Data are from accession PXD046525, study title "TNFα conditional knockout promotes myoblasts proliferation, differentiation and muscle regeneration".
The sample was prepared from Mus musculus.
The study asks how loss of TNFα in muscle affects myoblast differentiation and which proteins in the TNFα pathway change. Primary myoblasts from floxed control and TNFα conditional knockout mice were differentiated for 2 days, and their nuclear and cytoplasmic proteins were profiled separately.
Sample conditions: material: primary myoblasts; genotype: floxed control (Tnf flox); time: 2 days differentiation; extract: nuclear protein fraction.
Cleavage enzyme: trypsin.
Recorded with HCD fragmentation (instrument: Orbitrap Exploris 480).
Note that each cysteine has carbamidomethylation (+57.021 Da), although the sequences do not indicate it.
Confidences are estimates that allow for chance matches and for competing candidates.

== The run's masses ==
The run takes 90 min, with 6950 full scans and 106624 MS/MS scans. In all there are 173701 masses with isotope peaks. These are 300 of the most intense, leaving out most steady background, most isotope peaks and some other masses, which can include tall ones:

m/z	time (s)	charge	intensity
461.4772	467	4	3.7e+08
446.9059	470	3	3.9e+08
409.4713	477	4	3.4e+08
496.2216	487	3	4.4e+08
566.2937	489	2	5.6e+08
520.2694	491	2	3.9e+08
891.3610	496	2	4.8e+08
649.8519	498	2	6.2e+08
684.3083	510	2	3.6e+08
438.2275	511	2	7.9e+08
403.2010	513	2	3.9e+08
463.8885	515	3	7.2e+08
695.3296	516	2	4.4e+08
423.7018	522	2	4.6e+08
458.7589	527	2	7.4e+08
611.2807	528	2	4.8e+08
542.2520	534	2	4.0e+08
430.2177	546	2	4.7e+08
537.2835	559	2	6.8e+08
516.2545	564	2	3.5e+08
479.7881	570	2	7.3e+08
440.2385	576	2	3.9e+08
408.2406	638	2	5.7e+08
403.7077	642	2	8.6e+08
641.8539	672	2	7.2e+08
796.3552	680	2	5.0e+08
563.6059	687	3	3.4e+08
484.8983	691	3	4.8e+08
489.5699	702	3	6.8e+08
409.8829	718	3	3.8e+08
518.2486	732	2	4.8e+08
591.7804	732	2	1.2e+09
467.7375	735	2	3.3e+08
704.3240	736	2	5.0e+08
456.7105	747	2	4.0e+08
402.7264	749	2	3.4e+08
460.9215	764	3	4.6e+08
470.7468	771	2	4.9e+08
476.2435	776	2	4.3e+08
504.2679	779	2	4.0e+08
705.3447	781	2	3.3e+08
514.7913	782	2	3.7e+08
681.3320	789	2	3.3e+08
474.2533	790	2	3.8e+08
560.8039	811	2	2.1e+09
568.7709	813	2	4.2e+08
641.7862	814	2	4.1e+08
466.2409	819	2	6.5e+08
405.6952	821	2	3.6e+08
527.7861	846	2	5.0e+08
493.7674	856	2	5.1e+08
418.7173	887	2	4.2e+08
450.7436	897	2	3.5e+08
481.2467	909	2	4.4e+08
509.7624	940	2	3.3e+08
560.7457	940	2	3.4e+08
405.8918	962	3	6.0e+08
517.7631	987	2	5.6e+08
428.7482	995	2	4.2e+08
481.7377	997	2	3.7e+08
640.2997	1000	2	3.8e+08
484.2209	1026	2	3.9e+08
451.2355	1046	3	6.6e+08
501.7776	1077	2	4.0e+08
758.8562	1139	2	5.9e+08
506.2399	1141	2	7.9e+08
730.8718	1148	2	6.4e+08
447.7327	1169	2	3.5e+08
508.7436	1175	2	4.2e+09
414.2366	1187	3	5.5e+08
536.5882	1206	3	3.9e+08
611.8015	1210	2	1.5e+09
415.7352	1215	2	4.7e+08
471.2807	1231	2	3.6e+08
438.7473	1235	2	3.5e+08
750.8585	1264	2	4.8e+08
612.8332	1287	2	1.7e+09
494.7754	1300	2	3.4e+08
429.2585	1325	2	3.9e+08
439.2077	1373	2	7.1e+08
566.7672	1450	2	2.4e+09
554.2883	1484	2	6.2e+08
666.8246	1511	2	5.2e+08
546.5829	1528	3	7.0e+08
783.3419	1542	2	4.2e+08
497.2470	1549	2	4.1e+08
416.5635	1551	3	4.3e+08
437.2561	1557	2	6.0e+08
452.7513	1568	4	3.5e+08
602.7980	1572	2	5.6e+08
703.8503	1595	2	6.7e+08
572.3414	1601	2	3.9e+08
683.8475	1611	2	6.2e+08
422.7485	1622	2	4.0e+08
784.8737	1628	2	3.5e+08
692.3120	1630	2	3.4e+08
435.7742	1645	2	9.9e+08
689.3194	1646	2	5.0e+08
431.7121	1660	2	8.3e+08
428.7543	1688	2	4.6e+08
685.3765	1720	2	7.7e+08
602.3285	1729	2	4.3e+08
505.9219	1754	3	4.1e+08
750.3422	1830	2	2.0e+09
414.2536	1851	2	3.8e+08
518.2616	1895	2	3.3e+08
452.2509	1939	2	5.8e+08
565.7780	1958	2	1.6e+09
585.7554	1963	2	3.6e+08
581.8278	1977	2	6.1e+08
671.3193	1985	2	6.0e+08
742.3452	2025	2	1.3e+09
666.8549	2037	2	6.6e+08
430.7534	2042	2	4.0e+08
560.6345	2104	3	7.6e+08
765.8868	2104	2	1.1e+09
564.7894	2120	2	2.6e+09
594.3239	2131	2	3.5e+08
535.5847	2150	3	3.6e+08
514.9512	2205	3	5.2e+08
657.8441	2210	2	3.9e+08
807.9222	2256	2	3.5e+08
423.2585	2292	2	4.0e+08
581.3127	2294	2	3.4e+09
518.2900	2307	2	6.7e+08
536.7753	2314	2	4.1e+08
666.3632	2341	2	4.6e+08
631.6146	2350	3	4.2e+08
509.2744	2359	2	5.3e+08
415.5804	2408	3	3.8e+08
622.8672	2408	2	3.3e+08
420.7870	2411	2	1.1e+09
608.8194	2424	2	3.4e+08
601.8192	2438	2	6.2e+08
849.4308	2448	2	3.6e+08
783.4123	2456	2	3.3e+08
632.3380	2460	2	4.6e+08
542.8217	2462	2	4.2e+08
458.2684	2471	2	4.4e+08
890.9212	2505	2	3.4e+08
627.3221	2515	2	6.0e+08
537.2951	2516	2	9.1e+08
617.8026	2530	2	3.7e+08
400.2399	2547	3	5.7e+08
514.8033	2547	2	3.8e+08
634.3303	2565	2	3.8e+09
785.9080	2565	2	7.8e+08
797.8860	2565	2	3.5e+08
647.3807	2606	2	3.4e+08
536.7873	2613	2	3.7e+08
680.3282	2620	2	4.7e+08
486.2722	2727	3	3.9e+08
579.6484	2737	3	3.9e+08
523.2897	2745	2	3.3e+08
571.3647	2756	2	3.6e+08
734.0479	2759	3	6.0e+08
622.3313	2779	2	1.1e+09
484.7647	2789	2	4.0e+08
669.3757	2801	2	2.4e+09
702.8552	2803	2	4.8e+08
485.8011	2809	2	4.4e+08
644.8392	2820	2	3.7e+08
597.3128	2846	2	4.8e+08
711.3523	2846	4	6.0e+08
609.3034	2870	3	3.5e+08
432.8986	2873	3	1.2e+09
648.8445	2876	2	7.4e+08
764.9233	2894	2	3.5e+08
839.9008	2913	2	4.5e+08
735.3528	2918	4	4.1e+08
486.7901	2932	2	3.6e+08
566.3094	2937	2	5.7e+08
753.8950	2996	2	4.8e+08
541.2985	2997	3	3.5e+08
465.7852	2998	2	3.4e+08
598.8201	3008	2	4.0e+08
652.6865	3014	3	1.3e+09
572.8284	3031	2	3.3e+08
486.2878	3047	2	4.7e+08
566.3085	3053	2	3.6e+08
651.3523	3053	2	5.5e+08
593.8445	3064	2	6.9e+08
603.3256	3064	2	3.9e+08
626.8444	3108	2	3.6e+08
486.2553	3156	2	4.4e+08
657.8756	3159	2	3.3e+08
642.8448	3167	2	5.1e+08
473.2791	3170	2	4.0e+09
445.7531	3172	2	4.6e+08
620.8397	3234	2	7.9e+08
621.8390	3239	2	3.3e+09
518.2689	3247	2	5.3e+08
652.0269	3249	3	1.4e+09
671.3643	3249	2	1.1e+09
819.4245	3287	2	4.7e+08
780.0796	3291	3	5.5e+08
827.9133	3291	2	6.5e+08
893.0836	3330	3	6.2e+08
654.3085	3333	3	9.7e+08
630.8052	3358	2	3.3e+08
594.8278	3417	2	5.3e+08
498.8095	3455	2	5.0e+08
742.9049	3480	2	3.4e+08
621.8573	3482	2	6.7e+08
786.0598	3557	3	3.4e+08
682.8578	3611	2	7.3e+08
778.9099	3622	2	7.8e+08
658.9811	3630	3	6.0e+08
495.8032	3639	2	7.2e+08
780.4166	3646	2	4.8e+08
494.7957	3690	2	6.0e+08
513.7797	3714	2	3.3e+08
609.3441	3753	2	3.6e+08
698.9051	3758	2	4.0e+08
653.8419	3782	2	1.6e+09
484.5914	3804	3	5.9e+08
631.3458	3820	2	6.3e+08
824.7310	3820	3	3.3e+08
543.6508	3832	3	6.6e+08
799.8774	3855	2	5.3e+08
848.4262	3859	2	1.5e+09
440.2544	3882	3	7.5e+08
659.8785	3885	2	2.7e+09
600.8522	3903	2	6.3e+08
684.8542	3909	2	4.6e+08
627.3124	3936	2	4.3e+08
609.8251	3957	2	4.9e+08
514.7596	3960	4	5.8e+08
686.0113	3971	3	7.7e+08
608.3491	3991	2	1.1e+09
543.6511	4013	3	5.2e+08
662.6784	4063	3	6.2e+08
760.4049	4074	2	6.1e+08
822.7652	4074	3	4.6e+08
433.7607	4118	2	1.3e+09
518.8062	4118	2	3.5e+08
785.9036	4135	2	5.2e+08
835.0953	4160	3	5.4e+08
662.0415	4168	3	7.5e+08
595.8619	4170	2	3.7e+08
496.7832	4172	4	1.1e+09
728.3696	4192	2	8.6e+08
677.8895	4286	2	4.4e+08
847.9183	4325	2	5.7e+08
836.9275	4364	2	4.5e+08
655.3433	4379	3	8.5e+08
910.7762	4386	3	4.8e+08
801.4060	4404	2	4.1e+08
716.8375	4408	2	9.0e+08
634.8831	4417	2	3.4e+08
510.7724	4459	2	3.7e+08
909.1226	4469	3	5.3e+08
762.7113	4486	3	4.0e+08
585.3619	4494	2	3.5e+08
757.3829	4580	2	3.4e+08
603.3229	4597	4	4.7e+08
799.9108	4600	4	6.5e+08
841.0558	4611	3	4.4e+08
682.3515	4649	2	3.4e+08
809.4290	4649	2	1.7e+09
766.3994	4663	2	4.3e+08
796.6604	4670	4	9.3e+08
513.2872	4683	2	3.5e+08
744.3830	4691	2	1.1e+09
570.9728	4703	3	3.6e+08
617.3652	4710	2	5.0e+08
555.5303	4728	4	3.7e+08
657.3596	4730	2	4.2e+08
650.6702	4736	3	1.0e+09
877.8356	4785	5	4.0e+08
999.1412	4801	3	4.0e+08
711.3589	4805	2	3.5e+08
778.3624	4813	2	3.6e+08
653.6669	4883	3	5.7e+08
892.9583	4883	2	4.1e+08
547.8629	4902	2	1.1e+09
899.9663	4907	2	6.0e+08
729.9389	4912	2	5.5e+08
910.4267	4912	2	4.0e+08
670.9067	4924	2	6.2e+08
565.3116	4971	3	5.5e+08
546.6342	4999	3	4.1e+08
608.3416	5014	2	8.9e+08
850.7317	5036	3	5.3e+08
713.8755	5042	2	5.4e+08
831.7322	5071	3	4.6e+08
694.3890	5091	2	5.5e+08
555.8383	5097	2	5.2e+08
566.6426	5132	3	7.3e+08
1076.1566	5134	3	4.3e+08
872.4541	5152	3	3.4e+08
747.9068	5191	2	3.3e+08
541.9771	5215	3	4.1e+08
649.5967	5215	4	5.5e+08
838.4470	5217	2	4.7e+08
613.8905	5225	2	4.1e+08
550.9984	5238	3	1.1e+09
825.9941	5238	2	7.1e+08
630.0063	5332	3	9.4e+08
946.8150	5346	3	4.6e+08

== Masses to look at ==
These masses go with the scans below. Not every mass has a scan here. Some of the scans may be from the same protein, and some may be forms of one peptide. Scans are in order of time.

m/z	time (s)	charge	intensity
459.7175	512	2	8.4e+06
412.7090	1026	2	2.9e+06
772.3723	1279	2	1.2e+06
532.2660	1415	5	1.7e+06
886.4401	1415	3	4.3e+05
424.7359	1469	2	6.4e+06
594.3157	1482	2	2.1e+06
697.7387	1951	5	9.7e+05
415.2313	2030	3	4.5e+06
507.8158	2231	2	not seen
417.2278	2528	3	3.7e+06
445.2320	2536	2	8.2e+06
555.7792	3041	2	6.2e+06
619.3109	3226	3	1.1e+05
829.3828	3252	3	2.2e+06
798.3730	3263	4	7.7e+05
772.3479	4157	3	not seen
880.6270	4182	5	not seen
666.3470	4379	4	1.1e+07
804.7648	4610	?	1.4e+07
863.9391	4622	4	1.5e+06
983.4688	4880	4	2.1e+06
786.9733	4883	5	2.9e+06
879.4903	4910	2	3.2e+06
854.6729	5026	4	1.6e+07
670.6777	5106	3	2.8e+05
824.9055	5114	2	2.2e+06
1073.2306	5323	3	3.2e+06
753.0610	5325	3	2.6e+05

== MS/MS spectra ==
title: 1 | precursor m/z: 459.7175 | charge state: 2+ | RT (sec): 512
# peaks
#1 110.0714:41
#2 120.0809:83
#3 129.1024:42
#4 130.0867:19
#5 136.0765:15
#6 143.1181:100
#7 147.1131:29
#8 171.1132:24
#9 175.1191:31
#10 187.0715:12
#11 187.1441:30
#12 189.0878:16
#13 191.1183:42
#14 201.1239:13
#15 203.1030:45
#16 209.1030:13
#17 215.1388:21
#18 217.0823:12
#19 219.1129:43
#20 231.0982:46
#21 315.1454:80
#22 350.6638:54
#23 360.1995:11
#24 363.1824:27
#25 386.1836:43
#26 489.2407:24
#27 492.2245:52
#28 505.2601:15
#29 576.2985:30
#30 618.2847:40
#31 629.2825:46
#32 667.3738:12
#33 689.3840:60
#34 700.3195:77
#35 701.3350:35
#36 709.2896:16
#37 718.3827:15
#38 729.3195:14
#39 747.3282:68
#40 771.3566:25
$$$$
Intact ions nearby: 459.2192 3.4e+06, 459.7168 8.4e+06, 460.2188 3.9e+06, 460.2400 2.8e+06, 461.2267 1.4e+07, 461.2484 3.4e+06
What it could be:
1. FAAHEGMR, probability 99%
Source protein: Isoform B of Coronin-6 (Coro6, Q920M5-2) (or a close relative)
Interpreted peaks: 110.0714 = imm. H; 120.0809 = imm. F; 175.1191 = y1; 187.0715 = int. EG; 191.1183 = a2; 209.1030 = int. AH; 219.1129 = b2; 315.1454 = y5^2; 350.6638 = y6^2; 363.1824 = y3; 386.1836 = y7^2; 492.2245 = y4; 629.2825 = y5; 700.3195 = y6; 771.3566 = y7

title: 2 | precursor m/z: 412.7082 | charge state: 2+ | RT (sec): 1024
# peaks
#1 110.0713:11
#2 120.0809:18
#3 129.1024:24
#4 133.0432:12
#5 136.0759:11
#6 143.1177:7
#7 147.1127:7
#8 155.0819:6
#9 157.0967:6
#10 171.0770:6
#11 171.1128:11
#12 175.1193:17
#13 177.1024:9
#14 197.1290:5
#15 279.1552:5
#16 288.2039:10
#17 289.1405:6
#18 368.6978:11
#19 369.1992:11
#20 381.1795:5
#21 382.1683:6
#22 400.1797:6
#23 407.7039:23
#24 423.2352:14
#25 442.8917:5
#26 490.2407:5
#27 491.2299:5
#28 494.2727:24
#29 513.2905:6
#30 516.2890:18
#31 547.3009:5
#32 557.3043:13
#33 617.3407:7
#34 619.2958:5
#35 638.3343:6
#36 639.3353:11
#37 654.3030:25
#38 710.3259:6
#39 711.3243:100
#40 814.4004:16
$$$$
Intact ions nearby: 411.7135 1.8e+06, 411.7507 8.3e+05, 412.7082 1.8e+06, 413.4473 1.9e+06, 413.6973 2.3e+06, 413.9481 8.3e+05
What it could be:
1. IGCAFTR, probability 99%
Source protein: DNA topoisomerase 3-beta-1 (Top3b, Q9Z321)
Interpreted peaks: 120.0809 = imm. F; 133.0432 = imm. C(cam); 143.1177 = a2; 171.1128 = b2; 175.1193 = y1; 423.2352 = y3; 494.2727 = y4; 654.3030 = y5; 711.3243 = y6

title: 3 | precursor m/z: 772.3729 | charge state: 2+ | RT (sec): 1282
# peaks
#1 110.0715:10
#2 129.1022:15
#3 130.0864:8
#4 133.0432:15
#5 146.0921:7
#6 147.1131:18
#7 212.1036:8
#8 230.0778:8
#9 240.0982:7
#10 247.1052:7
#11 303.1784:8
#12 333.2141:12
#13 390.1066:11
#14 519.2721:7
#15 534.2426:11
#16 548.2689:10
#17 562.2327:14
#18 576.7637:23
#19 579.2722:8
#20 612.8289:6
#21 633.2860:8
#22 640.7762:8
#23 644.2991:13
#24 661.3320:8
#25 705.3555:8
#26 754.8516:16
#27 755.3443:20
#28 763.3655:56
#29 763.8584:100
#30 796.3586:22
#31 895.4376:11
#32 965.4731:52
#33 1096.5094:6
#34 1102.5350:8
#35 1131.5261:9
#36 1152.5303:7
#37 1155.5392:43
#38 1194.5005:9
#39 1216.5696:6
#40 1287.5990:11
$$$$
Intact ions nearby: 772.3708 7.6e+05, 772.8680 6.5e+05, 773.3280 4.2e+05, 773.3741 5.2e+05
What it could be:
1. QQANHPYWADSVK, probability 99%
Source protein: DNA topoisomerase 3-beta-1 (Top3b, Q9Z321)
Interpreted peaks: 110.0715 = imm. H; 129.1022 = y1-18; 130.0864 = y1-17; 147.1131 = y1; 240.0982 = b2-17; 333.2141 = y3; 519.2721 = y5; 562.2327 = b5-17; 579.2722 = b5; 640.7762 = b11-18^2; 644.2991 = y11^2; 705.3555 = y6; 763.3655 = precursor-18^2; 763.8584 = precursor-17^2; 965.4731 = y8; 1096.5094 = b9; 1102.5350 = y9; 1194.5005 = b10-17; 1216.5696 = y10; 1287.5990 = y11

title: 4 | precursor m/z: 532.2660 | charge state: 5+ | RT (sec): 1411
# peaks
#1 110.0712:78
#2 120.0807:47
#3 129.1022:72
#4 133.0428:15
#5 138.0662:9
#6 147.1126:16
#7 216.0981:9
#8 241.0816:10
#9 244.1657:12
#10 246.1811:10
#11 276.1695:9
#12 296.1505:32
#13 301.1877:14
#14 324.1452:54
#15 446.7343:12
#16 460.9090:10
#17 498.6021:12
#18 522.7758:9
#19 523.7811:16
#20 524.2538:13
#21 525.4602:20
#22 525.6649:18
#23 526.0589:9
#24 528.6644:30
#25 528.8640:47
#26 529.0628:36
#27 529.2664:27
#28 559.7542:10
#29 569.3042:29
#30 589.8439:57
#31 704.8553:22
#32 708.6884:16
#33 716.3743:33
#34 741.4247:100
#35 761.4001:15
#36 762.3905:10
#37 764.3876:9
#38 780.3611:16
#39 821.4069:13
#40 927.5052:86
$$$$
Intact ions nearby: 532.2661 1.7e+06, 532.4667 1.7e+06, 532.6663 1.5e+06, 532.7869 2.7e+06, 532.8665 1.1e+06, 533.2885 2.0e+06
What it could be:
1. EEFKPNKPKPCALCNQFGHEVK, probability 90%
Source protein: 5'-3' exoribonuclease 2 (Xrn2, Q9DBR1)
Interpreted peaks: 110.0712 = imm. H; 120.0807 = imm. F; 129.1022 = y1-18; 133.0428 = imm. C(cam); 147.1126 = y1; 241.0816 = b2-18; 246.1811 = y2; 528.6644 = precursor-18^5; 528.8640 = precursor-17^5; 529.0628 = precursor-17^5+i; 529.2664 = precursor-17^5+2i; 559.7542 = y9^2; 569.3042 = y5; 704.8553 = b12-18^2; 708.6884 = y18^3; 716.3743 = y6; 761.4001 = b13-18^2; 780.3611 = y13^2
Probable second peptide in the scan: HWGGNVLGPK/2 at m/z 532.79, with 244.1657 = y2; 301.1877 = y3; 324.1452 = b2; 741.4247 = y8; 764.3876 = b7; 821.4069 = b8; 927.5052 = y9

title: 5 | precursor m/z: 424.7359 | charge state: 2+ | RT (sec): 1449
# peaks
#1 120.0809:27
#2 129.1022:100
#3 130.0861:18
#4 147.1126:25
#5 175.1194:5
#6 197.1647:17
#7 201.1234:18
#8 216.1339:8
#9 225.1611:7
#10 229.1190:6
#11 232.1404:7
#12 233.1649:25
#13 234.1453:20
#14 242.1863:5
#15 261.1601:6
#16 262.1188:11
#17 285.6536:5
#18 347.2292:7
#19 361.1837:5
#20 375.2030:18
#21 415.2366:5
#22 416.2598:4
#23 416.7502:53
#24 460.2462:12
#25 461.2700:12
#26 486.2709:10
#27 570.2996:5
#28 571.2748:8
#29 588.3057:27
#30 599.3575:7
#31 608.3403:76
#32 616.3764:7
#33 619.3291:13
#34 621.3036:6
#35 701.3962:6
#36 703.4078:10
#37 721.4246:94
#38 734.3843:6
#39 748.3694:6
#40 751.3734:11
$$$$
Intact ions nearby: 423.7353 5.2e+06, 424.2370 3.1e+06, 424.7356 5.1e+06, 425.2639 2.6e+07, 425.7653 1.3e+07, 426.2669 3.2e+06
What it could be:
1. FLQVEGR, probability 99%
Source protein: DNA topoisomerase 3-beta-1 (Top3b, Q9Z321)
Interpreted peaks: 120.0809 = imm. F; 175.1194 = y1; 232.1404 = y2; 233.1649 = a2; 261.1601 = b2; 285.6536 = y5-18^2; 361.1837 = y3; 570.2996 = y5-18; 588.3057 = y5; 701.3962 = y6
Probable second peptide in the scan: KLFNLSK/2 at m/z 425.26, with 147.1126 = y1; 234.1453 = y2; 242.1863 = b2; 347.2292 = y3; 461.2700 = y4; 608.3403 = y5; 721.4246 = y6

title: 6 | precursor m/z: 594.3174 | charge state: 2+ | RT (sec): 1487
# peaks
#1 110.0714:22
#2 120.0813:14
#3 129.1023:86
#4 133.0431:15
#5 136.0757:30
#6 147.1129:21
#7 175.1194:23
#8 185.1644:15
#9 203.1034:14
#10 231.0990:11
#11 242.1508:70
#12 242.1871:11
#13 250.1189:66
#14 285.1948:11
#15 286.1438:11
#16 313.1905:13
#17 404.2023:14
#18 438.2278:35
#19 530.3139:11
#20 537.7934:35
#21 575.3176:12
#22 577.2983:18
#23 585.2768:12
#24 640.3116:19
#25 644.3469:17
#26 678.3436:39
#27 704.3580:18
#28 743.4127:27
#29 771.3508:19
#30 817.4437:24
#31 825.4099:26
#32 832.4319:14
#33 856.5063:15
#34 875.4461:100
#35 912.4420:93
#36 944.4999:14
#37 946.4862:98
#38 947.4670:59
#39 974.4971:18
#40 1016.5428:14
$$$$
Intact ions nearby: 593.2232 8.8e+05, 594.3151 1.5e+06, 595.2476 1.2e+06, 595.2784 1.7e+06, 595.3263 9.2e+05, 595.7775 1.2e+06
What it could be:
1. GALAPDSLSTQK, probability 90%
Source protein: Proline/serine-rich coiled-coil protein 1 (Psrc1, Q9D0P7)
Interpreted peaks: 129.1023 = y1-18; 147.1129 = y1; 242.1508 = b3; 285.1948 = a4; 313.1905 = b4; 438.2278 = y8^2; 875.4461 = y8; 946.4862 = y9

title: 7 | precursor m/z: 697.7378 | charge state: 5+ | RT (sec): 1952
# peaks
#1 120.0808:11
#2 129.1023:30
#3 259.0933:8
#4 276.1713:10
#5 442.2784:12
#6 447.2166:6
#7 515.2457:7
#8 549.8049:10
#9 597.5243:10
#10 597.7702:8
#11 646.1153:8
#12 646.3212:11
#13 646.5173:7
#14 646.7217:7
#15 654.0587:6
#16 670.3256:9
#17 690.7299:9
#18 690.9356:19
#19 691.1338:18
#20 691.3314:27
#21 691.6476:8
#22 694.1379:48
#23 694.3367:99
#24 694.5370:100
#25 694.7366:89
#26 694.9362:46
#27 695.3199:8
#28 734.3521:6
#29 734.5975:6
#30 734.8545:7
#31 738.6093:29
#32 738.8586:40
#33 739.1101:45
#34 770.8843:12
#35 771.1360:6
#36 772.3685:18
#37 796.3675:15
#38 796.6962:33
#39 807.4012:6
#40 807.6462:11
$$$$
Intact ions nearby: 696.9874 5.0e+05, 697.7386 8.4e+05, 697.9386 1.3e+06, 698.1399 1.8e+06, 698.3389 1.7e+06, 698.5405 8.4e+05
What it could be:
1. EEFKPNKPKPCALCNQFGHEVKDCEGLPR, probability 60%
Source protein: 5'-3' exoribonuclease 2 (Xrn2, Q9DBR1), if the peptide is right
Interpreted peaks: 120.0808 = imm. F; 259.0933 = b2; 442.2784 = y4; 447.2166 = y11^3; 515.2457 = y13^3; 549.8049 = b9^2; 670.3256 = y11^2; 694.1379 = precursor-18^5; 694.3367 = precursor-17^5; 694.5370 = precursor-17^5+i; 694.7366 = precursor-17^5+2i; 694.9362 = precursor-17^5+3i; 772.3685 = y13^2; 796.3675 = y20^3; 796.6962 = y20^3+i

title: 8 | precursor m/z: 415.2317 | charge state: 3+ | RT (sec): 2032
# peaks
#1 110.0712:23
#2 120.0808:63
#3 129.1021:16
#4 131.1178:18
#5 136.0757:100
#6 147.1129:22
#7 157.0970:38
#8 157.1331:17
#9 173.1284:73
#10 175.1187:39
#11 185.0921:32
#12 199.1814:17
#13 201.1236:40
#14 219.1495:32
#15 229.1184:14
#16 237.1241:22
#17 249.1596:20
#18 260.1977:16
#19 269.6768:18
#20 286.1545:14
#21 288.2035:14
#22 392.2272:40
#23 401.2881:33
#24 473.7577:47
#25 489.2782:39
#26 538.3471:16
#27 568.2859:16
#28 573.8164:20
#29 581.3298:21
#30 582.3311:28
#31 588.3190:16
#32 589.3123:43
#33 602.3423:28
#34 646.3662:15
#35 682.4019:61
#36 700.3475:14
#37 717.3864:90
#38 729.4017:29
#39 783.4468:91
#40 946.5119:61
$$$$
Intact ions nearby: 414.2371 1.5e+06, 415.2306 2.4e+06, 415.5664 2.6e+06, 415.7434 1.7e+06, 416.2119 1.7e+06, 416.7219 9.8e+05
What it could be:
1. PSLYTGSHLLR, probability 99%
Source protein: Protein phosphatase 1 regulatory subunit 12B (Ppp1r12b, Q8BG95)
Interpreted peaks: 110.0712 = imm. H; 136.0757 = imm. Y; 157.0970 = a2; 173.1284 = int. SL-28; 175.1187 = y1; 185.0921 = b2; 201.1236 = int. SL; 269.6768 = y4^2; 288.2035 = y2; 392.2272 = y7^2; 401.2881 = y3; 473.7577 = y8^2; 538.3471 = y4; 573.8164 = y10^2; 682.4019 = y6; 783.4468 = y7; 946.5119 = y8

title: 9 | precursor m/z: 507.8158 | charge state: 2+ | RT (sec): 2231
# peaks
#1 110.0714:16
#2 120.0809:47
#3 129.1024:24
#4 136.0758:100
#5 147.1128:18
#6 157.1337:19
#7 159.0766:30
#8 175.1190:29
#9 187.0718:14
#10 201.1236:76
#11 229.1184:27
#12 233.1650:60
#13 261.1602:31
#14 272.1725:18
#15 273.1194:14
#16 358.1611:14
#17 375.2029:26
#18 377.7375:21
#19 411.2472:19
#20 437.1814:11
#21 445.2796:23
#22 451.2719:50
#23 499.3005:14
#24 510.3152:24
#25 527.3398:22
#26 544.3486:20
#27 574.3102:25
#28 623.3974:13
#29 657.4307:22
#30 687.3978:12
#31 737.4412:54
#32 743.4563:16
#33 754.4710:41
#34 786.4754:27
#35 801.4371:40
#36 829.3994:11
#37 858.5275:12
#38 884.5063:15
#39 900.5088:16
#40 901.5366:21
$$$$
What it could be:
1. LFNIVRPR, probability 99%
Source protein: 5'-3' exoribonuclease 2 (Xrn2, Q9DBR1)
Interpreted peaks: 120.0809 = imm. F; 175.1190 = y1; 233.1650 = a2; 261.1602 = b2; 272.1725 = y2; 375.2029 = b3; 377.7375 = y6^2; 411.2472 = y3-17; 451.2719 = y7^2; 499.3005 = precursor-17^2; 510.3152 = y4-17; 527.3398 = y4; 623.3974 = y5-17; 737.4412 = y6-17; 743.4563 = b6; 754.4710 = y6; 884.5063 = y7-17; 901.5366 = y7
Probable second peptide in the scan: DAYSGGAVNLYHVR/3 at m/z 507.92, with 187.0718 = b2; 574.3102 = y4; 687.3978 = y5; 801.4371 = y6; 900.5088 = y7

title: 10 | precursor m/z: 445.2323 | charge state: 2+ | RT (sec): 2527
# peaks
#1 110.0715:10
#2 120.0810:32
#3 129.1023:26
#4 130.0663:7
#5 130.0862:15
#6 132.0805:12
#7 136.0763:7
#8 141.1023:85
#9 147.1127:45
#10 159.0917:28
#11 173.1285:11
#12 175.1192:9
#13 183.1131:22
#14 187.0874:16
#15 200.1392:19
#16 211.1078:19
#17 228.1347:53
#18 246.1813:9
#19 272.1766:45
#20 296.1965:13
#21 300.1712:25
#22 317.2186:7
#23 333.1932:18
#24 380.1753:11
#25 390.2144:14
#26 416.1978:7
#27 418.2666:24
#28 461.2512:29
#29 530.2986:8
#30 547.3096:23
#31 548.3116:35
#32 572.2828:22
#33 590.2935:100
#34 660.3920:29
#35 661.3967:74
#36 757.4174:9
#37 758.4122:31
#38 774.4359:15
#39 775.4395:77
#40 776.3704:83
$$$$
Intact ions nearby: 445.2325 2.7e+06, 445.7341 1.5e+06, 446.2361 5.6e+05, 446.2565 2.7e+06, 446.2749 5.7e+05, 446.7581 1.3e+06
What it could be:
1. LWEAGWK, probability 98%
Source protein: 5'-3' exoribonuclease 2 (Xrn2, Q9DBR1)
Interpreted peaks: 129.1023 = y1-18; 130.0862 = y1-17; 147.1127 = y1; 159.0917 = imm. W; 272.1766 = a2; 300.1712 = b2; 333.1932 = y2; 380.1753 = y6-17^2; 390.2144 = y3; 461.2512 = y4; 572.2828 = y5-18; 590.2935 = y5; 776.3704 = y6

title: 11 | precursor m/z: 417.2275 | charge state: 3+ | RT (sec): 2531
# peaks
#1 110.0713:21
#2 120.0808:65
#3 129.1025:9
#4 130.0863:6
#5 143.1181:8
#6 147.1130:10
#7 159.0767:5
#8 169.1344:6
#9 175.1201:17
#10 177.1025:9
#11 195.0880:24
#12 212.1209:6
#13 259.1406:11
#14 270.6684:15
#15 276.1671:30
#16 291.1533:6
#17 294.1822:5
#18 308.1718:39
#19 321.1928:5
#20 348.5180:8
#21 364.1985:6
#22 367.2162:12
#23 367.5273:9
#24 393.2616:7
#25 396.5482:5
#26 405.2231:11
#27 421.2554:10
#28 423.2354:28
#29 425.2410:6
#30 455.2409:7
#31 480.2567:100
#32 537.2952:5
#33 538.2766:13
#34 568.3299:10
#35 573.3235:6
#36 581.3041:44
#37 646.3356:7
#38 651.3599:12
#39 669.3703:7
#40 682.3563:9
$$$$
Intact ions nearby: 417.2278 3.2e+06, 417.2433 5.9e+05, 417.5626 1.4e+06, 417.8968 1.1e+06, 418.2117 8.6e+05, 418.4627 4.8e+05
What it could be:
1. LGHIFTTGFTR, probability 99%
Source protein: Isoform B of Coronin-6 (Coro6, Q920M5-2) (or a close relative)
Interpreted peaks: 110.0713 = imm. H; 120.0808 = imm. F; 143.1181 = a2; 159.0767 = int. TG; 175.1201 = y1; 195.0880 = int. GH; 212.1209 = y3^2; 259.1406 = y2-17; 276.1671 = y2; 291.1533 = y5^2; 308.1718 = b3; 393.2616 = a4; 405.2231 = y3-18; 421.2554 = b4; 423.2354 = y3; 455.2409 = int. GHIF; 480.2567 = y4; 538.2766 = b10^2; 568.3299 = b5; 581.3041 = y5; 651.3599 = b6-18; 669.3703 = b6; 682.3563 = y6

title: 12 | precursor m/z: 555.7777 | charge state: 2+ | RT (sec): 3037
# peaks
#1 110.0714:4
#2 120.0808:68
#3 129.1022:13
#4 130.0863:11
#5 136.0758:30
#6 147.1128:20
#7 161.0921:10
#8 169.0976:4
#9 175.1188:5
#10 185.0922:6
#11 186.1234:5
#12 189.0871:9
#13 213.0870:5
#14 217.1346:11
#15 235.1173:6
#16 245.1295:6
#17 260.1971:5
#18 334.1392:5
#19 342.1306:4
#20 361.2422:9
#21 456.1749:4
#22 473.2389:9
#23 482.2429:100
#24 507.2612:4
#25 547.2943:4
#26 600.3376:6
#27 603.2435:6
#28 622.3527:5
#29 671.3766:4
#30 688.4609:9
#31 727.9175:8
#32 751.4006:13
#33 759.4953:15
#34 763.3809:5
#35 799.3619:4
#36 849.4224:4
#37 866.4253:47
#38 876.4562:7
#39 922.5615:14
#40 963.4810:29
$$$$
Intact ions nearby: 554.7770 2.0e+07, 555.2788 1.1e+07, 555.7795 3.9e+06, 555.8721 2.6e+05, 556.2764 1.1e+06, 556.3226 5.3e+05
What it could be:
1. FPDENFTLK, probability 99%
Source protein: Peptidyl-prolyl cis-trans isomerase F, mitochondrial (Ppif, Q99KR7)
Interpreted peaks: 120.0808 = imm. F; 129.1022 = y1-18; 130.0863 = y1-17; 147.1128 = y1; 185.0922 = int. PD-28; 213.0870 = int. PD; 217.1346 = a2; 245.1295 = b2; 260.1971 = y2; 342.1306 = int. PDE; 361.2422 = y3; 456.1749 = int. PDEN; 473.2389 = y8-18^2; 482.2429 = y8^2; 603.2435 = b5; 622.3527 = y5; 751.4006 = y6; 866.4253 = y7; 963.4810 = y8

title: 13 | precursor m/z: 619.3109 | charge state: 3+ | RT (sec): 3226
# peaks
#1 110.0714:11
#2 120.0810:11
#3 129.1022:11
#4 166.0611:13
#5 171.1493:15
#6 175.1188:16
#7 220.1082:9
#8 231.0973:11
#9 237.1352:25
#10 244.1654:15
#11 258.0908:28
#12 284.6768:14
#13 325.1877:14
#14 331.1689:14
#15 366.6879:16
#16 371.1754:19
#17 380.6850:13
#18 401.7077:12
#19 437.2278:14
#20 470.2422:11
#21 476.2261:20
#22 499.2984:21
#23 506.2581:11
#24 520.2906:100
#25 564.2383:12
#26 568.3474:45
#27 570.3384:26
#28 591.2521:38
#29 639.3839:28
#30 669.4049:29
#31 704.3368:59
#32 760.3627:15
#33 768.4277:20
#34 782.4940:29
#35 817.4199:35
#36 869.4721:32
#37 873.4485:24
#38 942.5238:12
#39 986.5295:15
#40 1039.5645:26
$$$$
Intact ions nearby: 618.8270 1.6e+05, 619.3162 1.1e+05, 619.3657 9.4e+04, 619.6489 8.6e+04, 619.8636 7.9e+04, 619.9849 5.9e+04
What it could be:
1. VHTDKEESLLLDWDR, probability 90%
Source protein: DNA topoisomerase 3-beta-1 (Top3b, Q9Z321)
Interpreted peaks: 110.0714 = imm. H; 175.1188 = y1; 237.1352 = b2; 476.2261 = y3; 591.2521 = y4; 704.3368 = y5; 817.4199 = y6
Probable second peptide in the scan: VVPCLVAPVAGR/2 at m/z 619.36, with 499.2984 = y5; 570.3384 = y6; 669.4049 = y7; 782.4940 = y8; 942.5238 = y9

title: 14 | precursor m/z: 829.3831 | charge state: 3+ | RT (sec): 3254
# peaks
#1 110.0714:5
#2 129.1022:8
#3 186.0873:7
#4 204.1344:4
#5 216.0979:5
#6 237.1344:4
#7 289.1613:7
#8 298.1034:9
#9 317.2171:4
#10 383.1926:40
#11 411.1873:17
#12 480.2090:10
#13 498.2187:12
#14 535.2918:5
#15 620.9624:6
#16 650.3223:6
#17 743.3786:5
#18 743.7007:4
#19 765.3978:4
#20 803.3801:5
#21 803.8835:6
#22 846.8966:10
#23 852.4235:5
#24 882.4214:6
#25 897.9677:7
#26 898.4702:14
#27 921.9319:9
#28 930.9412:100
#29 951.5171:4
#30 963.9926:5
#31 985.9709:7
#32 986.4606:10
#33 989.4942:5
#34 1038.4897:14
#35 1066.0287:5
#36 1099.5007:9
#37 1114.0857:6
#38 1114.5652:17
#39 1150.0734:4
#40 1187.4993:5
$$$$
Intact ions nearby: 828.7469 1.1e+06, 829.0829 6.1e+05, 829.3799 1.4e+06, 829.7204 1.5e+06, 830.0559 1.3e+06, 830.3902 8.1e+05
What it could be:
1. SMNLRPEEDDVPWEDLRDNR, probability 60%
Source protein: N-alpha-acetyltransferase 25, NatB auxiliary subunit (Naa25, Q8BWZ3), if the peptide is right
Interpreted peaks: 289.1613 = y2; 650.3223 = y10^2; 1099.5007 = b18^2; 1187.4993 = b10

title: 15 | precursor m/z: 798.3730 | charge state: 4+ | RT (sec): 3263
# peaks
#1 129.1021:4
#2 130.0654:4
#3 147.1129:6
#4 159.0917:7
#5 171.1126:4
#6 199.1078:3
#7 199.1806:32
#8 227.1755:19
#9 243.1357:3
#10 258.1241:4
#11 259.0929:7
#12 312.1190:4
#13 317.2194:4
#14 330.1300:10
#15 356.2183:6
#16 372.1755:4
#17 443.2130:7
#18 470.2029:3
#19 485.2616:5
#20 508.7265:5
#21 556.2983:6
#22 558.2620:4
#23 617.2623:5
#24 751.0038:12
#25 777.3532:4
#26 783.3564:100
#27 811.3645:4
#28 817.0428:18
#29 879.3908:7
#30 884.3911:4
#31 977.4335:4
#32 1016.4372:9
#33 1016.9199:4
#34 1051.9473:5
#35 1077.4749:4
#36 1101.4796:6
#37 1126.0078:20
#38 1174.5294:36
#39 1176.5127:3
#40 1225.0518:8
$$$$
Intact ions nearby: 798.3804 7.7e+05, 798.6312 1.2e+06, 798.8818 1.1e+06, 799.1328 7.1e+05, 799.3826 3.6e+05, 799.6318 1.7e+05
What it could be:
1. LIEEAWTPPAEGEHSLEGEVHCSAEDAVK, probability 99%
Source protein: N-alpha-acetyltransferase 25, NatB auxiliary subunit (Naa25, Q8BWZ3)
Interpreted peaks: 129.1021 = y1-18; 147.1129 = y1; 159.0917 = imm. W; 171.1126 = int. AV; 199.1078 = int. TP; 199.1806 = a2; 227.1755 = b2; 243.1357 = int. IE; 258.1241 = int. AW; 259.0929 = int. EE; 312.1190 = int. EEA-18; 317.2194 = y3; 330.1300 = int. EEA; 356.2183 = b3; 372.1755 = int. IEE; 443.2130 = int. IEEA; 485.2616 = b4; 508.7265 = y9^2; 556.2983 = b5; 558.2620 = y10^2; 751.0038 = y21^3; 783.3564 = y22^3; 817.0428 = y23^3; 879.3908 = y8; 977.4335 = y18^2; 1077.4749 = y20^2; 1126.0078 = y21^2; 1174.5294 = y22^2; 1225.0518 = y23^2

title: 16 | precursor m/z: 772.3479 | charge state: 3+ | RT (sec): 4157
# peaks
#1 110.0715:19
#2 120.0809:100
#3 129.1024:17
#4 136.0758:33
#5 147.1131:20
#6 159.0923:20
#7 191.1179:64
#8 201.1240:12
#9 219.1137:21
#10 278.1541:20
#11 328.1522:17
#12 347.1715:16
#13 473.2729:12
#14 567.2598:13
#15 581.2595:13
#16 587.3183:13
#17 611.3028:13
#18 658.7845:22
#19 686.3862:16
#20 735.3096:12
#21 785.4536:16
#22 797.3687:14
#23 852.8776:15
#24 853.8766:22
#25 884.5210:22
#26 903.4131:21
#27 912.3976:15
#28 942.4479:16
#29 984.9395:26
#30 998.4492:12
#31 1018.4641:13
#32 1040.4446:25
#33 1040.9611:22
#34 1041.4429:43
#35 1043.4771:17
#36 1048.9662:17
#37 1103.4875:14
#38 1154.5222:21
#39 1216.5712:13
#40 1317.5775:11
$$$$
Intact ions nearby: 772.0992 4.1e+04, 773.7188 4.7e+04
What it could be:
1. AFQYVHDHYLEDADWFMK, probability 99%
Source protein: Glycoprotein-N-acetylgalactosamine 3-beta-galactosyltransferase 1 (C1galt1, Q9JJ06)
Interpreted peaks: 110.0715 = imm. H; 120.0809 = imm. F; 129.1024 = y1-18; 136.0758 = imm. Y; 147.1131 = y1; 159.0923 = imm. W; 191.1179 = a2; 219.1137 = b2; 278.1541 = y2; 347.1715 = b3; 581.2595 = b9^2; 611.3028 = y4; 797.3687 = y6; 852.8776 = b14^2; 853.8766 = y13^2; 903.4131 = y14^2; 912.3976 = y7; 984.9395 = y15^2; 998.4492 = b8; 1040.4446 = y16-17^2; 1041.4429 = y8; 1048.9662 = y16^2; 1154.5222 = y9; 1317.5775 = y10

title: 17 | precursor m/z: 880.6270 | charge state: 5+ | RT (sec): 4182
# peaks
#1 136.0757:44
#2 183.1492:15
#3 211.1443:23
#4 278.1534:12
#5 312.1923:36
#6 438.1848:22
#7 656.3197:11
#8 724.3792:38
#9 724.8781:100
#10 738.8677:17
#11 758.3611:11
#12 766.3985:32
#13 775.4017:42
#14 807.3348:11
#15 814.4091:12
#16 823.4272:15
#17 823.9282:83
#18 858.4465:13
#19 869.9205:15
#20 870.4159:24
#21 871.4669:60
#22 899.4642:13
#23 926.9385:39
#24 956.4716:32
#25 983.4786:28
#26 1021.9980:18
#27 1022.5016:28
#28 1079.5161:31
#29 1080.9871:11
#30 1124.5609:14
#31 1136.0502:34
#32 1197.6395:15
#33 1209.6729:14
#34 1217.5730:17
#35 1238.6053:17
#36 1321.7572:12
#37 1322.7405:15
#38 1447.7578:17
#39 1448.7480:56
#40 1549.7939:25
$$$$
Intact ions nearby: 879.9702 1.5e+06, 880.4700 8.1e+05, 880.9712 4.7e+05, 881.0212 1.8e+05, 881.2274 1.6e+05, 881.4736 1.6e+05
What it could be: no peptide assigned

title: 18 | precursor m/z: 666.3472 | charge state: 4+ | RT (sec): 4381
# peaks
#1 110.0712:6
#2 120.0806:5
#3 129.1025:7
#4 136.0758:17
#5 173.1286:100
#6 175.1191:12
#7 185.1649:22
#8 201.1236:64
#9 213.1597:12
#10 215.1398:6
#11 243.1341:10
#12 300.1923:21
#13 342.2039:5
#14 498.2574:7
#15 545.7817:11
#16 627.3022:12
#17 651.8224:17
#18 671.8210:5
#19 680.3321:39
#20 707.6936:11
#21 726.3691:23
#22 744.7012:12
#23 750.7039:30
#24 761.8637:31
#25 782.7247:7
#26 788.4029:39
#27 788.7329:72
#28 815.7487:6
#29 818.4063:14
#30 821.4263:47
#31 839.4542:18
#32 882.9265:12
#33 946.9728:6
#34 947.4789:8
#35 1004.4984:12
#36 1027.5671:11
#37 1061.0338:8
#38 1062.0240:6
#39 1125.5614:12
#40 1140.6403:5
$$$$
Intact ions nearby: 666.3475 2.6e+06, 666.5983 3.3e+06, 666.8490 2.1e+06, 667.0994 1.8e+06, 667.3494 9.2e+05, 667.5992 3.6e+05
What it could be:
1. SLVIELDKELYGPDNHLVEWHR, probability 99%
Source protein: SWI/SNF-related matrix-associated actin-dependent regulator of chromatin subfamily D member 2 (Smarcd2, Q99JR8)
Interpreted peaks: 110.0712 = imm. H; 136.0758 = imm. Y; 173.1286 = a2; 175.1191 = y1; 185.1649 = int. LV-28; 201.1236 = b2; 213.1597 = int. LV; 215.1398 = int. IE-28; 243.1341 = int. IE; 300.1923 = b3; 342.2039 = int. VIE; 498.2574 = y3; 545.7817 = y8^2; 627.3022 = y4; 651.8224 = y10^2; 671.8210 = y11-17^2; 680.3321 = y11^2; 707.6936 = y17^3; 726.3691 = y5; 750.7039 = y18^3; 761.8637 = y12^2; 788.4029 = y19^3; 788.7329 = y19^3+i; 818.4063 = y13^2; 821.4263 = y20^3; 839.4542 = y6; 882.9265 = y14^2; 946.9728 = y15^2; 947.4789 = y15^2+i; 1027.5671 = b9; 1061.0338 = y17^2; 1125.5614 = y18^2

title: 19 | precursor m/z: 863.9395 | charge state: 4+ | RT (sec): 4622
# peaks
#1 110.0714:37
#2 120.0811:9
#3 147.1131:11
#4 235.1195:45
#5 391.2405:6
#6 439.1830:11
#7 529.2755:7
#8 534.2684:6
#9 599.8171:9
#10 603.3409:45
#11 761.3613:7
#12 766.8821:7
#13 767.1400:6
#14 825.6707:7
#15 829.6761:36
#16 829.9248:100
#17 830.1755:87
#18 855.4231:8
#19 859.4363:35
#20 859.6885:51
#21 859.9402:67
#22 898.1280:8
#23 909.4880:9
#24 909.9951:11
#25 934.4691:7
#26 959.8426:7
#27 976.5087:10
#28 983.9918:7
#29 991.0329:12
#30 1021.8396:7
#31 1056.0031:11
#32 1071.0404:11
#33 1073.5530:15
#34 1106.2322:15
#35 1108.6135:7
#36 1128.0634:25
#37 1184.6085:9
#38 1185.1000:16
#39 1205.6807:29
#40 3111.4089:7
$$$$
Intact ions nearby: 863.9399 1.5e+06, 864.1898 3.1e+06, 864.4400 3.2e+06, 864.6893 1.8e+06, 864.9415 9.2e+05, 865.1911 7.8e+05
What it could be:
1. HPPEN[Deamidated]GKPNILNCYVTQFHPPHIEIQMLK, probability 90%
Source protein: Beta-2-microglobulin (B2m, P01887)
Interpreted peaks: 110.0714 = imm. H; 120.0811 = imm. F; 147.1131 = y1; 235.1195 = b2; 391.2405 = y3; 439.1830 = int. PPEN[Deamidated]; 534.2684 = b10-18^2; 599.8171 = b11^2; 603.3409 = y10^2; 761.3613 = b7; 829.6761 = y28^4; 829.9248 = y28^4+i; 830.1755 = y28^4+2i; 859.4363 = precursor-18^4; 859.6885 = precursor-17^4; 859.9402 = y14^2; 898.1280 = y22^3; 909.4880 = y15^2; 909.9951 = y15^2+i; 959.8426 = y24^3; 991.0329 = y16^2; 1056.0031 = b18^2; 1071.0404 = y17^2; 1073.5530 = y27^3; 1108.6135 = y9; 1128.0634 = y18^2; 1184.6085 = y19^2; 1185.1000 = y19^2+i; 1205.6807 = y10

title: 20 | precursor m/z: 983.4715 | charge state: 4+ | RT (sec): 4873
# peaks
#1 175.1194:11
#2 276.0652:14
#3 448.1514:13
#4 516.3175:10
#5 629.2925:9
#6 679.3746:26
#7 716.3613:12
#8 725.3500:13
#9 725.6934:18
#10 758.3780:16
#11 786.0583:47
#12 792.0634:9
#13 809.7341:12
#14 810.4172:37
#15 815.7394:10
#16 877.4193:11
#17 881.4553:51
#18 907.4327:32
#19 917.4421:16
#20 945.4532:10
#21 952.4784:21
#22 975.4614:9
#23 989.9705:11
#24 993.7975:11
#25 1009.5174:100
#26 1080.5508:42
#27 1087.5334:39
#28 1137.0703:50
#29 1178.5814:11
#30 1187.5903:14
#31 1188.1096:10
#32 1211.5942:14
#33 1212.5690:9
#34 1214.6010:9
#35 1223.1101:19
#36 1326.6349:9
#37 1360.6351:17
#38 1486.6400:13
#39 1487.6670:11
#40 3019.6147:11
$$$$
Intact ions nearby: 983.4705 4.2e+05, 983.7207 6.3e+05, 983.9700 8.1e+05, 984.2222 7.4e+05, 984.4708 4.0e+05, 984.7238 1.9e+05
What it could be:
1. IRDEDKESTFGYVHGVSGPVVTACDMAGAAMYELVR, probability 90%
Source protein: V-type proton ATPase catalytic subunit A (Atp6v1a, P50516)
Interpreted peaks: 175.1194 = y1; 276.0652 = int. CD; 448.1514 = int. TACD; 516.3175 = y4; 629.2925 = b5; 679.3746 = y5; 725.3500 = b20^3; 758.3780 = b21^3; 792.0634 = b22^3; 810.4172 = y6; 815.7394 = b23^3; 881.4553 = y7; 907.4327 = b25^3; 917.4421 = b16^2; 952.4784 = y8; 993.7975 = b28^3; 1009.5174 = y9; 1080.5508 = y10; 1087.5334 = b20^2; 1137.0703 = b21^2; 1178.5814 = b22-18^2; 1187.5903 = b22^2; 1211.5942 = y11; 1214.6010 = b23-17^2; 1223.1101 = b23^2; 1326.6349 = y12; 1360.6351 = b25^2; 1486.6400 = y13

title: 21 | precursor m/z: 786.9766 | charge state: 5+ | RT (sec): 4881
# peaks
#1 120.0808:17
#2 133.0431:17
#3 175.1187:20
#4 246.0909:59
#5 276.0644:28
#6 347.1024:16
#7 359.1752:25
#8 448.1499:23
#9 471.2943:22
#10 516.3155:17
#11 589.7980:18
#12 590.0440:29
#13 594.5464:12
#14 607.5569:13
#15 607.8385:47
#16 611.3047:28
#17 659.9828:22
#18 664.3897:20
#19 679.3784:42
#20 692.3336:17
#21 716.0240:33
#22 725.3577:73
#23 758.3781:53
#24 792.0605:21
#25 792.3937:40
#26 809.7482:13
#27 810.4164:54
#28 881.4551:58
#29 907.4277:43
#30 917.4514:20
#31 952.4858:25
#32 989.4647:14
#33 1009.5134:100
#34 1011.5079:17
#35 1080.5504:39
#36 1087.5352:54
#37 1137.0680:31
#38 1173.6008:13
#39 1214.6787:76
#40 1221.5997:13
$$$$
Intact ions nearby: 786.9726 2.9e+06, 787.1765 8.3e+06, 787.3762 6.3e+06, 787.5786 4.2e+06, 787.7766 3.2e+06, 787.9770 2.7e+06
Same neutral mass as scan 20, at another charge and at about the same time. Recurring here: scan 20's y1, y4, y5, y6, y7, y8, y9 and y10.
What it could be:
1. IRDEDKESTFGYVHGVSGPVVTACDMAGAAMYELVR, probability 90%
Source protein: V-type proton ATPase catalytic subunit A (Atp6v1a, P50516)
Interpreted peaks: 120.0808 = imm. F; 133.0431 = imm. C(cam); 175.1187 = y1; 276.0644 = int. CD; 347.1024 = int. ACD; 448.1499 = int. TACD; 516.3155 = y4; 659.9828 = b18^3; 679.3784 = y5; 692.3336 = b19^3; 725.3577 = b20^3; 758.3781 = b21^3; 792.0605 = b22^3; 792.3937 = b22^3+i; 810.4164 = y6; 881.4551 = y7; 907.4277 = b25^3; 917.4514 = b16^2; 952.4858 = y8; 989.4647 = b18^2; 1009.5134 = y9; 1080.5504 = y10; 1087.5352 = b20^2; 1137.0680 = b21^2

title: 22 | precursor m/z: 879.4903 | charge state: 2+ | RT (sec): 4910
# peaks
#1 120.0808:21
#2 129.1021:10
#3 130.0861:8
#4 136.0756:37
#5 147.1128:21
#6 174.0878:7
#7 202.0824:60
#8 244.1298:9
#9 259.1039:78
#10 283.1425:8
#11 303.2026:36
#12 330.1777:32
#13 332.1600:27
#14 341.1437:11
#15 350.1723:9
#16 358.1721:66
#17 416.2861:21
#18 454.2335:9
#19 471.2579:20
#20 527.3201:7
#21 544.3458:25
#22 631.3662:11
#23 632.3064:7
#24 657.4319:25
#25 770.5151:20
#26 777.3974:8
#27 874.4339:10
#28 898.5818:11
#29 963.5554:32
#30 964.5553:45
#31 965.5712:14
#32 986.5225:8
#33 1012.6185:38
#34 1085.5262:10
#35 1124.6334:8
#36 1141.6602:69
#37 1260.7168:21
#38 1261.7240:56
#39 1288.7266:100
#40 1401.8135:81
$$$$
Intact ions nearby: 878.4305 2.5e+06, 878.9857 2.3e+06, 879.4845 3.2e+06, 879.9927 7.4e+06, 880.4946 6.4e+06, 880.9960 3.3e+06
What it could be:
1. FPELFAQFKSFLGVK, probability 50%
Source protein: Paired amphipathic helix protein Sin3b (Sin3b, Q62141), if the peptide is right
Interpreted peaks: 120.0808 = imm. F; 129.1021 = y1-18; 130.0861 = y1-17; 147.1128 = y1; 303.2026 = y3; 416.2861 = y4; 1124.6334 = y10

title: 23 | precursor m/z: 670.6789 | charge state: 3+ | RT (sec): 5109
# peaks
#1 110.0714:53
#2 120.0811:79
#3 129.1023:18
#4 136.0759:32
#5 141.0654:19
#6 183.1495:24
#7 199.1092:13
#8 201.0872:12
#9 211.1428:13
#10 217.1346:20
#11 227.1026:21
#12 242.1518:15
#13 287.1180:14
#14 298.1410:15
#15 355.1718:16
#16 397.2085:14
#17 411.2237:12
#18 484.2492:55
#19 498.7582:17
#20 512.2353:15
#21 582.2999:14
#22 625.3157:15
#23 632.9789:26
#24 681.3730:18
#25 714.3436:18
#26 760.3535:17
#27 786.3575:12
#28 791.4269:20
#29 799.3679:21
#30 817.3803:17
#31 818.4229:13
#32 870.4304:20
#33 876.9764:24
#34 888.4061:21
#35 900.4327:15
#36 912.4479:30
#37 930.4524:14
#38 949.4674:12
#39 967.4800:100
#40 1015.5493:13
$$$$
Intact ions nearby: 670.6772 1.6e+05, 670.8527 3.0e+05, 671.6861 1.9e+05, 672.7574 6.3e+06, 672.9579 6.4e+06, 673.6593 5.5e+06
What it could be:
1. LPEAVDFGTLPSLHFVHM, probability 90%
Source protein: G-rich sequence factor 1 (Grsf1, Q8C5Q4)
Interpreted peaks: 110.0714 = imm. H; 120.0811 = imm. F; 183.1495 = a2; 199.1092 = int. PE-28; 201.0872 = int. EA; 211.1428 = b2; 227.1026 = int. PE; 287.1180 = y2; 298.1410 = int. PEA; 397.2085 = int. PEAV; 411.2237 = b4; 484.2492 = y8^2; 512.2353 = int. PEAVD; 582.2999 = y10-18^2; 625.3157 = b6; 632.9789 = y17^3; 681.3730 = int. PSLHFV; 870.4304 = y7; 900.4327 = y16^2; 912.4479 = b9-18; 930.4524 = b9; 949.4674 = y8-18; 967.4800 = y8

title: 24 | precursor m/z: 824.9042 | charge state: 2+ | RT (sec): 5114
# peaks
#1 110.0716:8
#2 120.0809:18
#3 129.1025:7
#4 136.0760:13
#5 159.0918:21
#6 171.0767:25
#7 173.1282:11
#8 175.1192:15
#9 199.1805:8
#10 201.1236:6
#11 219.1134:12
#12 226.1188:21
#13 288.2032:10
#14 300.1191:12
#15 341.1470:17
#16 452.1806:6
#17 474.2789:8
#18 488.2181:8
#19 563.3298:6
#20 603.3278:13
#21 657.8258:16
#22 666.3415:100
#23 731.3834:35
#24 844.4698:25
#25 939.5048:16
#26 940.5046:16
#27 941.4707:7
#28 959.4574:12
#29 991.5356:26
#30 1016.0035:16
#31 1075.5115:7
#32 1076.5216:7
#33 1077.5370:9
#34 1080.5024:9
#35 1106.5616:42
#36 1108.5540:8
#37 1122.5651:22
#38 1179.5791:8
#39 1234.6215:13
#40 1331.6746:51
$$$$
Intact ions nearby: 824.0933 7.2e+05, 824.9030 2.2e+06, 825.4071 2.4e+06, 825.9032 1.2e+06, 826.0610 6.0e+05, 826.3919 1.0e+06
What it could be:
1. STEPQDFIQEWLR, probability 99%
Source protein: SWI/SNF-related matrix-associated actin-dependent regulator of chromatin subfamily D member 2 (Smarcd2, Q99JR8)
Interpreted peaks: 120.0809 = imm. F; 159.0918 = imm. W; 171.0767 = b2-18; 175.1192 = y1; 226.1188 = int. PQ; 288.2032 = y2; 300.1191 = b3-18; 341.1470 = int. PQD; 474.2789 = y3; 603.3278 = y4; 657.8258 = y10-17^2; 666.3415 = y10^2; 731.3834 = y5; 844.4698 = y6; 991.5356 = y7; 1106.5616 = y8; 1234.6215 = y9; 1331.6746 = y10

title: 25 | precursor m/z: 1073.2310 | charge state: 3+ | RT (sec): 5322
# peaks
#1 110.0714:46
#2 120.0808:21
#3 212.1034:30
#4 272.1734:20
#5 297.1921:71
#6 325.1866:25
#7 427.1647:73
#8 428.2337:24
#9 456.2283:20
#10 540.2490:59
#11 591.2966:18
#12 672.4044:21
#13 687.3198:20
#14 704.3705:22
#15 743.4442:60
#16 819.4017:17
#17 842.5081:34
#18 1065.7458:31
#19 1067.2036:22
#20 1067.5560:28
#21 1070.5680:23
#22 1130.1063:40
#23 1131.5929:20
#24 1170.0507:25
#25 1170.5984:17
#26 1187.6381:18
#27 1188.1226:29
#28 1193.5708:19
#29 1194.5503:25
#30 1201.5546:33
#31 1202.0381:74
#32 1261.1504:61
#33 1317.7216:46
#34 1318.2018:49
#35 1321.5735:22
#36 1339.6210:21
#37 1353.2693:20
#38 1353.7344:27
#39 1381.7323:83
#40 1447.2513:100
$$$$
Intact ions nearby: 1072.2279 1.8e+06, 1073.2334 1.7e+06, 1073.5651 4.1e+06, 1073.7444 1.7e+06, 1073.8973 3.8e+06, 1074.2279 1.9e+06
What it could be:
1. GPGIMGAIFDGIQRPLSDISSQTQSIYIPR, probability 90%
Source protein: V-type proton ATPase catalytic subunit A (Atp6v1a, P50516)
Interpreted peaks: 120.0808 = imm. F; 212.1034 = b3; 272.1734 = y2; 297.1921 = a4; 325.1866 = b4; 428.2337 = a5; 456.2283 = b5; 1067.2036 = precursor-18^3; 1067.5560 = precursor-17^3; 1130.1063 = y20^2; 1187.6381 = y21^2; 1261.1504 = y22^2; 1317.7216 = y23^2; 1381.7323 = y25^2; 1447.2513 = y26^2

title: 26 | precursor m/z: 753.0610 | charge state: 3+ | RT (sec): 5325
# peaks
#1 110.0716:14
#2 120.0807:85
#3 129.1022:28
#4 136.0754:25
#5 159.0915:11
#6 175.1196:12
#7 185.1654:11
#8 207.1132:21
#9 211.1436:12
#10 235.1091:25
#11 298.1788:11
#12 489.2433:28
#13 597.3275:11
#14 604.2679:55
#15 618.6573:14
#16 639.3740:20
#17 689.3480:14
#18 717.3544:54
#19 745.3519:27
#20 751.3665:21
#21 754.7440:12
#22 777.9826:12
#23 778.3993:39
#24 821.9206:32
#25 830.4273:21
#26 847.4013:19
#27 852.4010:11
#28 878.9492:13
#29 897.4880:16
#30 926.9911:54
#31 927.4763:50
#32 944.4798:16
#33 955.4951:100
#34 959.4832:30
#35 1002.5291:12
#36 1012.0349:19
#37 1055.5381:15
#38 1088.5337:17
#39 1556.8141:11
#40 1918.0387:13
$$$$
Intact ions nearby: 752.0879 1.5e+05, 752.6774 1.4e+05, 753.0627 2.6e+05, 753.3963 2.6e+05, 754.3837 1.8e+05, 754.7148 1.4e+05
What it could be:
1. FSLGPLSPEKLEEILDEANR, probability 99%
Source protein: Proline/serine-rich coiled-coil protein 1 (Psrc1, Q9D0P7)
Interpreted peaks: 120.0807 = imm. F; 175.1196 = y1; 207.1132 = a2; 211.1436 = int. PL; 235.1091 = b2; 298.1788 = int. PLS; 489.2433 = y4; 597.3275 = int. PEKLE; 604.2679 = y5; 717.3544 = y6; 778.3993 = y13^2; 821.9206 = y14^2; 830.4273 = y7; 926.9911 = y16^2; 955.4951 = y17^2; 959.4832 = y8; 1012.0349 = y18^2; 1055.5381 = y19^2; 1088.5337 = y9

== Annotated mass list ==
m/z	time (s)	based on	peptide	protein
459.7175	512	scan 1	FAAHEGMR	Coro6 (or a close relative)
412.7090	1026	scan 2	IGCAFTR	Top3b
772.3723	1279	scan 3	QQANHPYWADSVK	Top3b
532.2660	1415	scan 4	EEFKPNKPKPCALCNQFGHEVK	Xrn2
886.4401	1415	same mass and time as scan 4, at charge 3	EEFKPNKPKPCALCNQFGHEVK	Xrn2
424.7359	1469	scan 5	FLQVEGR	Top3b
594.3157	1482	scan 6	GALAPDSLSTQK	Psrc1
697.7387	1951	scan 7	EEFKPNKPKPCALCNQFGHEVKDCEGLPR (uncertain)	Xrn2, if the peptide is right
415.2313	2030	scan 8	PSLYTGSHLLR	Ppp1r12b
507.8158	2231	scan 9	LFNIVRPR	Xrn2
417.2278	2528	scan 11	LGHIFTTGFTR	Coro6 (or a close relative)
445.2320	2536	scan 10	LWEAGWK	Xrn2
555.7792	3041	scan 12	FPDENFTLK	Ppif
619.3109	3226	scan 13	VHTDKEESLLLDWDR	Top3b
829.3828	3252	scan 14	SMNLRPEEDDVPWEDLRDNR (uncertain)	Naa25, if the peptide is right
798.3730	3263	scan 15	LIEEAWTPPAEGEHSLEGEVHCSAEDAVK	Naa25
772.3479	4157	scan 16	AFQYVHDHYLEDADWFMK	C1galt1
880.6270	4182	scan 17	no label	-
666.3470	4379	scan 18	SLVIELDKELYGPDNHLVEWHR	Smarcd2
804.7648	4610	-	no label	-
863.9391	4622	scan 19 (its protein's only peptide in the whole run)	HPPEN[Deamidated]GKPNILNCYVTQFHPPHIEIQMLK	B2m (rests on one peptide)
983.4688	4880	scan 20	IRDEDKESTFGYVHGVSGPVVTACDMAGAAMYELVR	Atp6v1a
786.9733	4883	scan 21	IRDEDKESTFGYVHGVSGPVVTACDMAGAAMYELVR	Atp6v1a
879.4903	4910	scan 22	FPELFAQFKSFLGVK (uncertain)	Sin3b, if the peptide is right
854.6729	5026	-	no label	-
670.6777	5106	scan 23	LPEAVDFGTLPSLHFVHM	Grsf1
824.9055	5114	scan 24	STEPQDFIQEWLR	Smarcd2
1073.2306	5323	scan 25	GPGIMGAIFDGIQRPLSDISSQTQSIYIPR	Atp6v1a
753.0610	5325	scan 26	FSLGPLSPEKLEEILDEANR	Psrc1

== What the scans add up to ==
- Scans 1 and 11: 2 peptides of Isoform B of Coronin-6 (Coro6, Q920M5-2). These scans cover residues 214-221 and 230-240 of its 471 residues. Each could also come from a close relative.
- Scans 2, 3, 5 and 13: 4 peptides of DNA topoisomerase 3-beta-1 (Top3b, Q9Z321). These scans cover residues 101-107, 188-194, 247-261 and 356-368 of its 862 residues.
- Scans 4, 9 and 10: 3 peptides of 5'-3' exoribonuclease 2 (Xrn2, Q9DBR1). These scans cover residues 88-95, 253-274 and 511-517 of its 951 residues. Scan 7 may belong here too.
- Scans 6 and 26: 2 peptides of Proline/serine-rich coiled-coil protein 1 (Psrc1, Q9D0P7). These scans cover residues 64-83 and 269-280 of its 329 residues.
- Scans 18 and 24: 2 peptides of SWI/SNF-related matrix-associated actin-dependent regulator of chromatin subfamily D member 2 (Smarcd2, Q99JR8). These scans cover residues 255-276 and 461-473 of its 531 residues.
- Scans 20, 21 and 25: 2 peptides of V-type proton ATPase catalytic subunit A (Atp6v1a, P50516). These scans cover residues 9-44 and 91-120 of its 617 residues.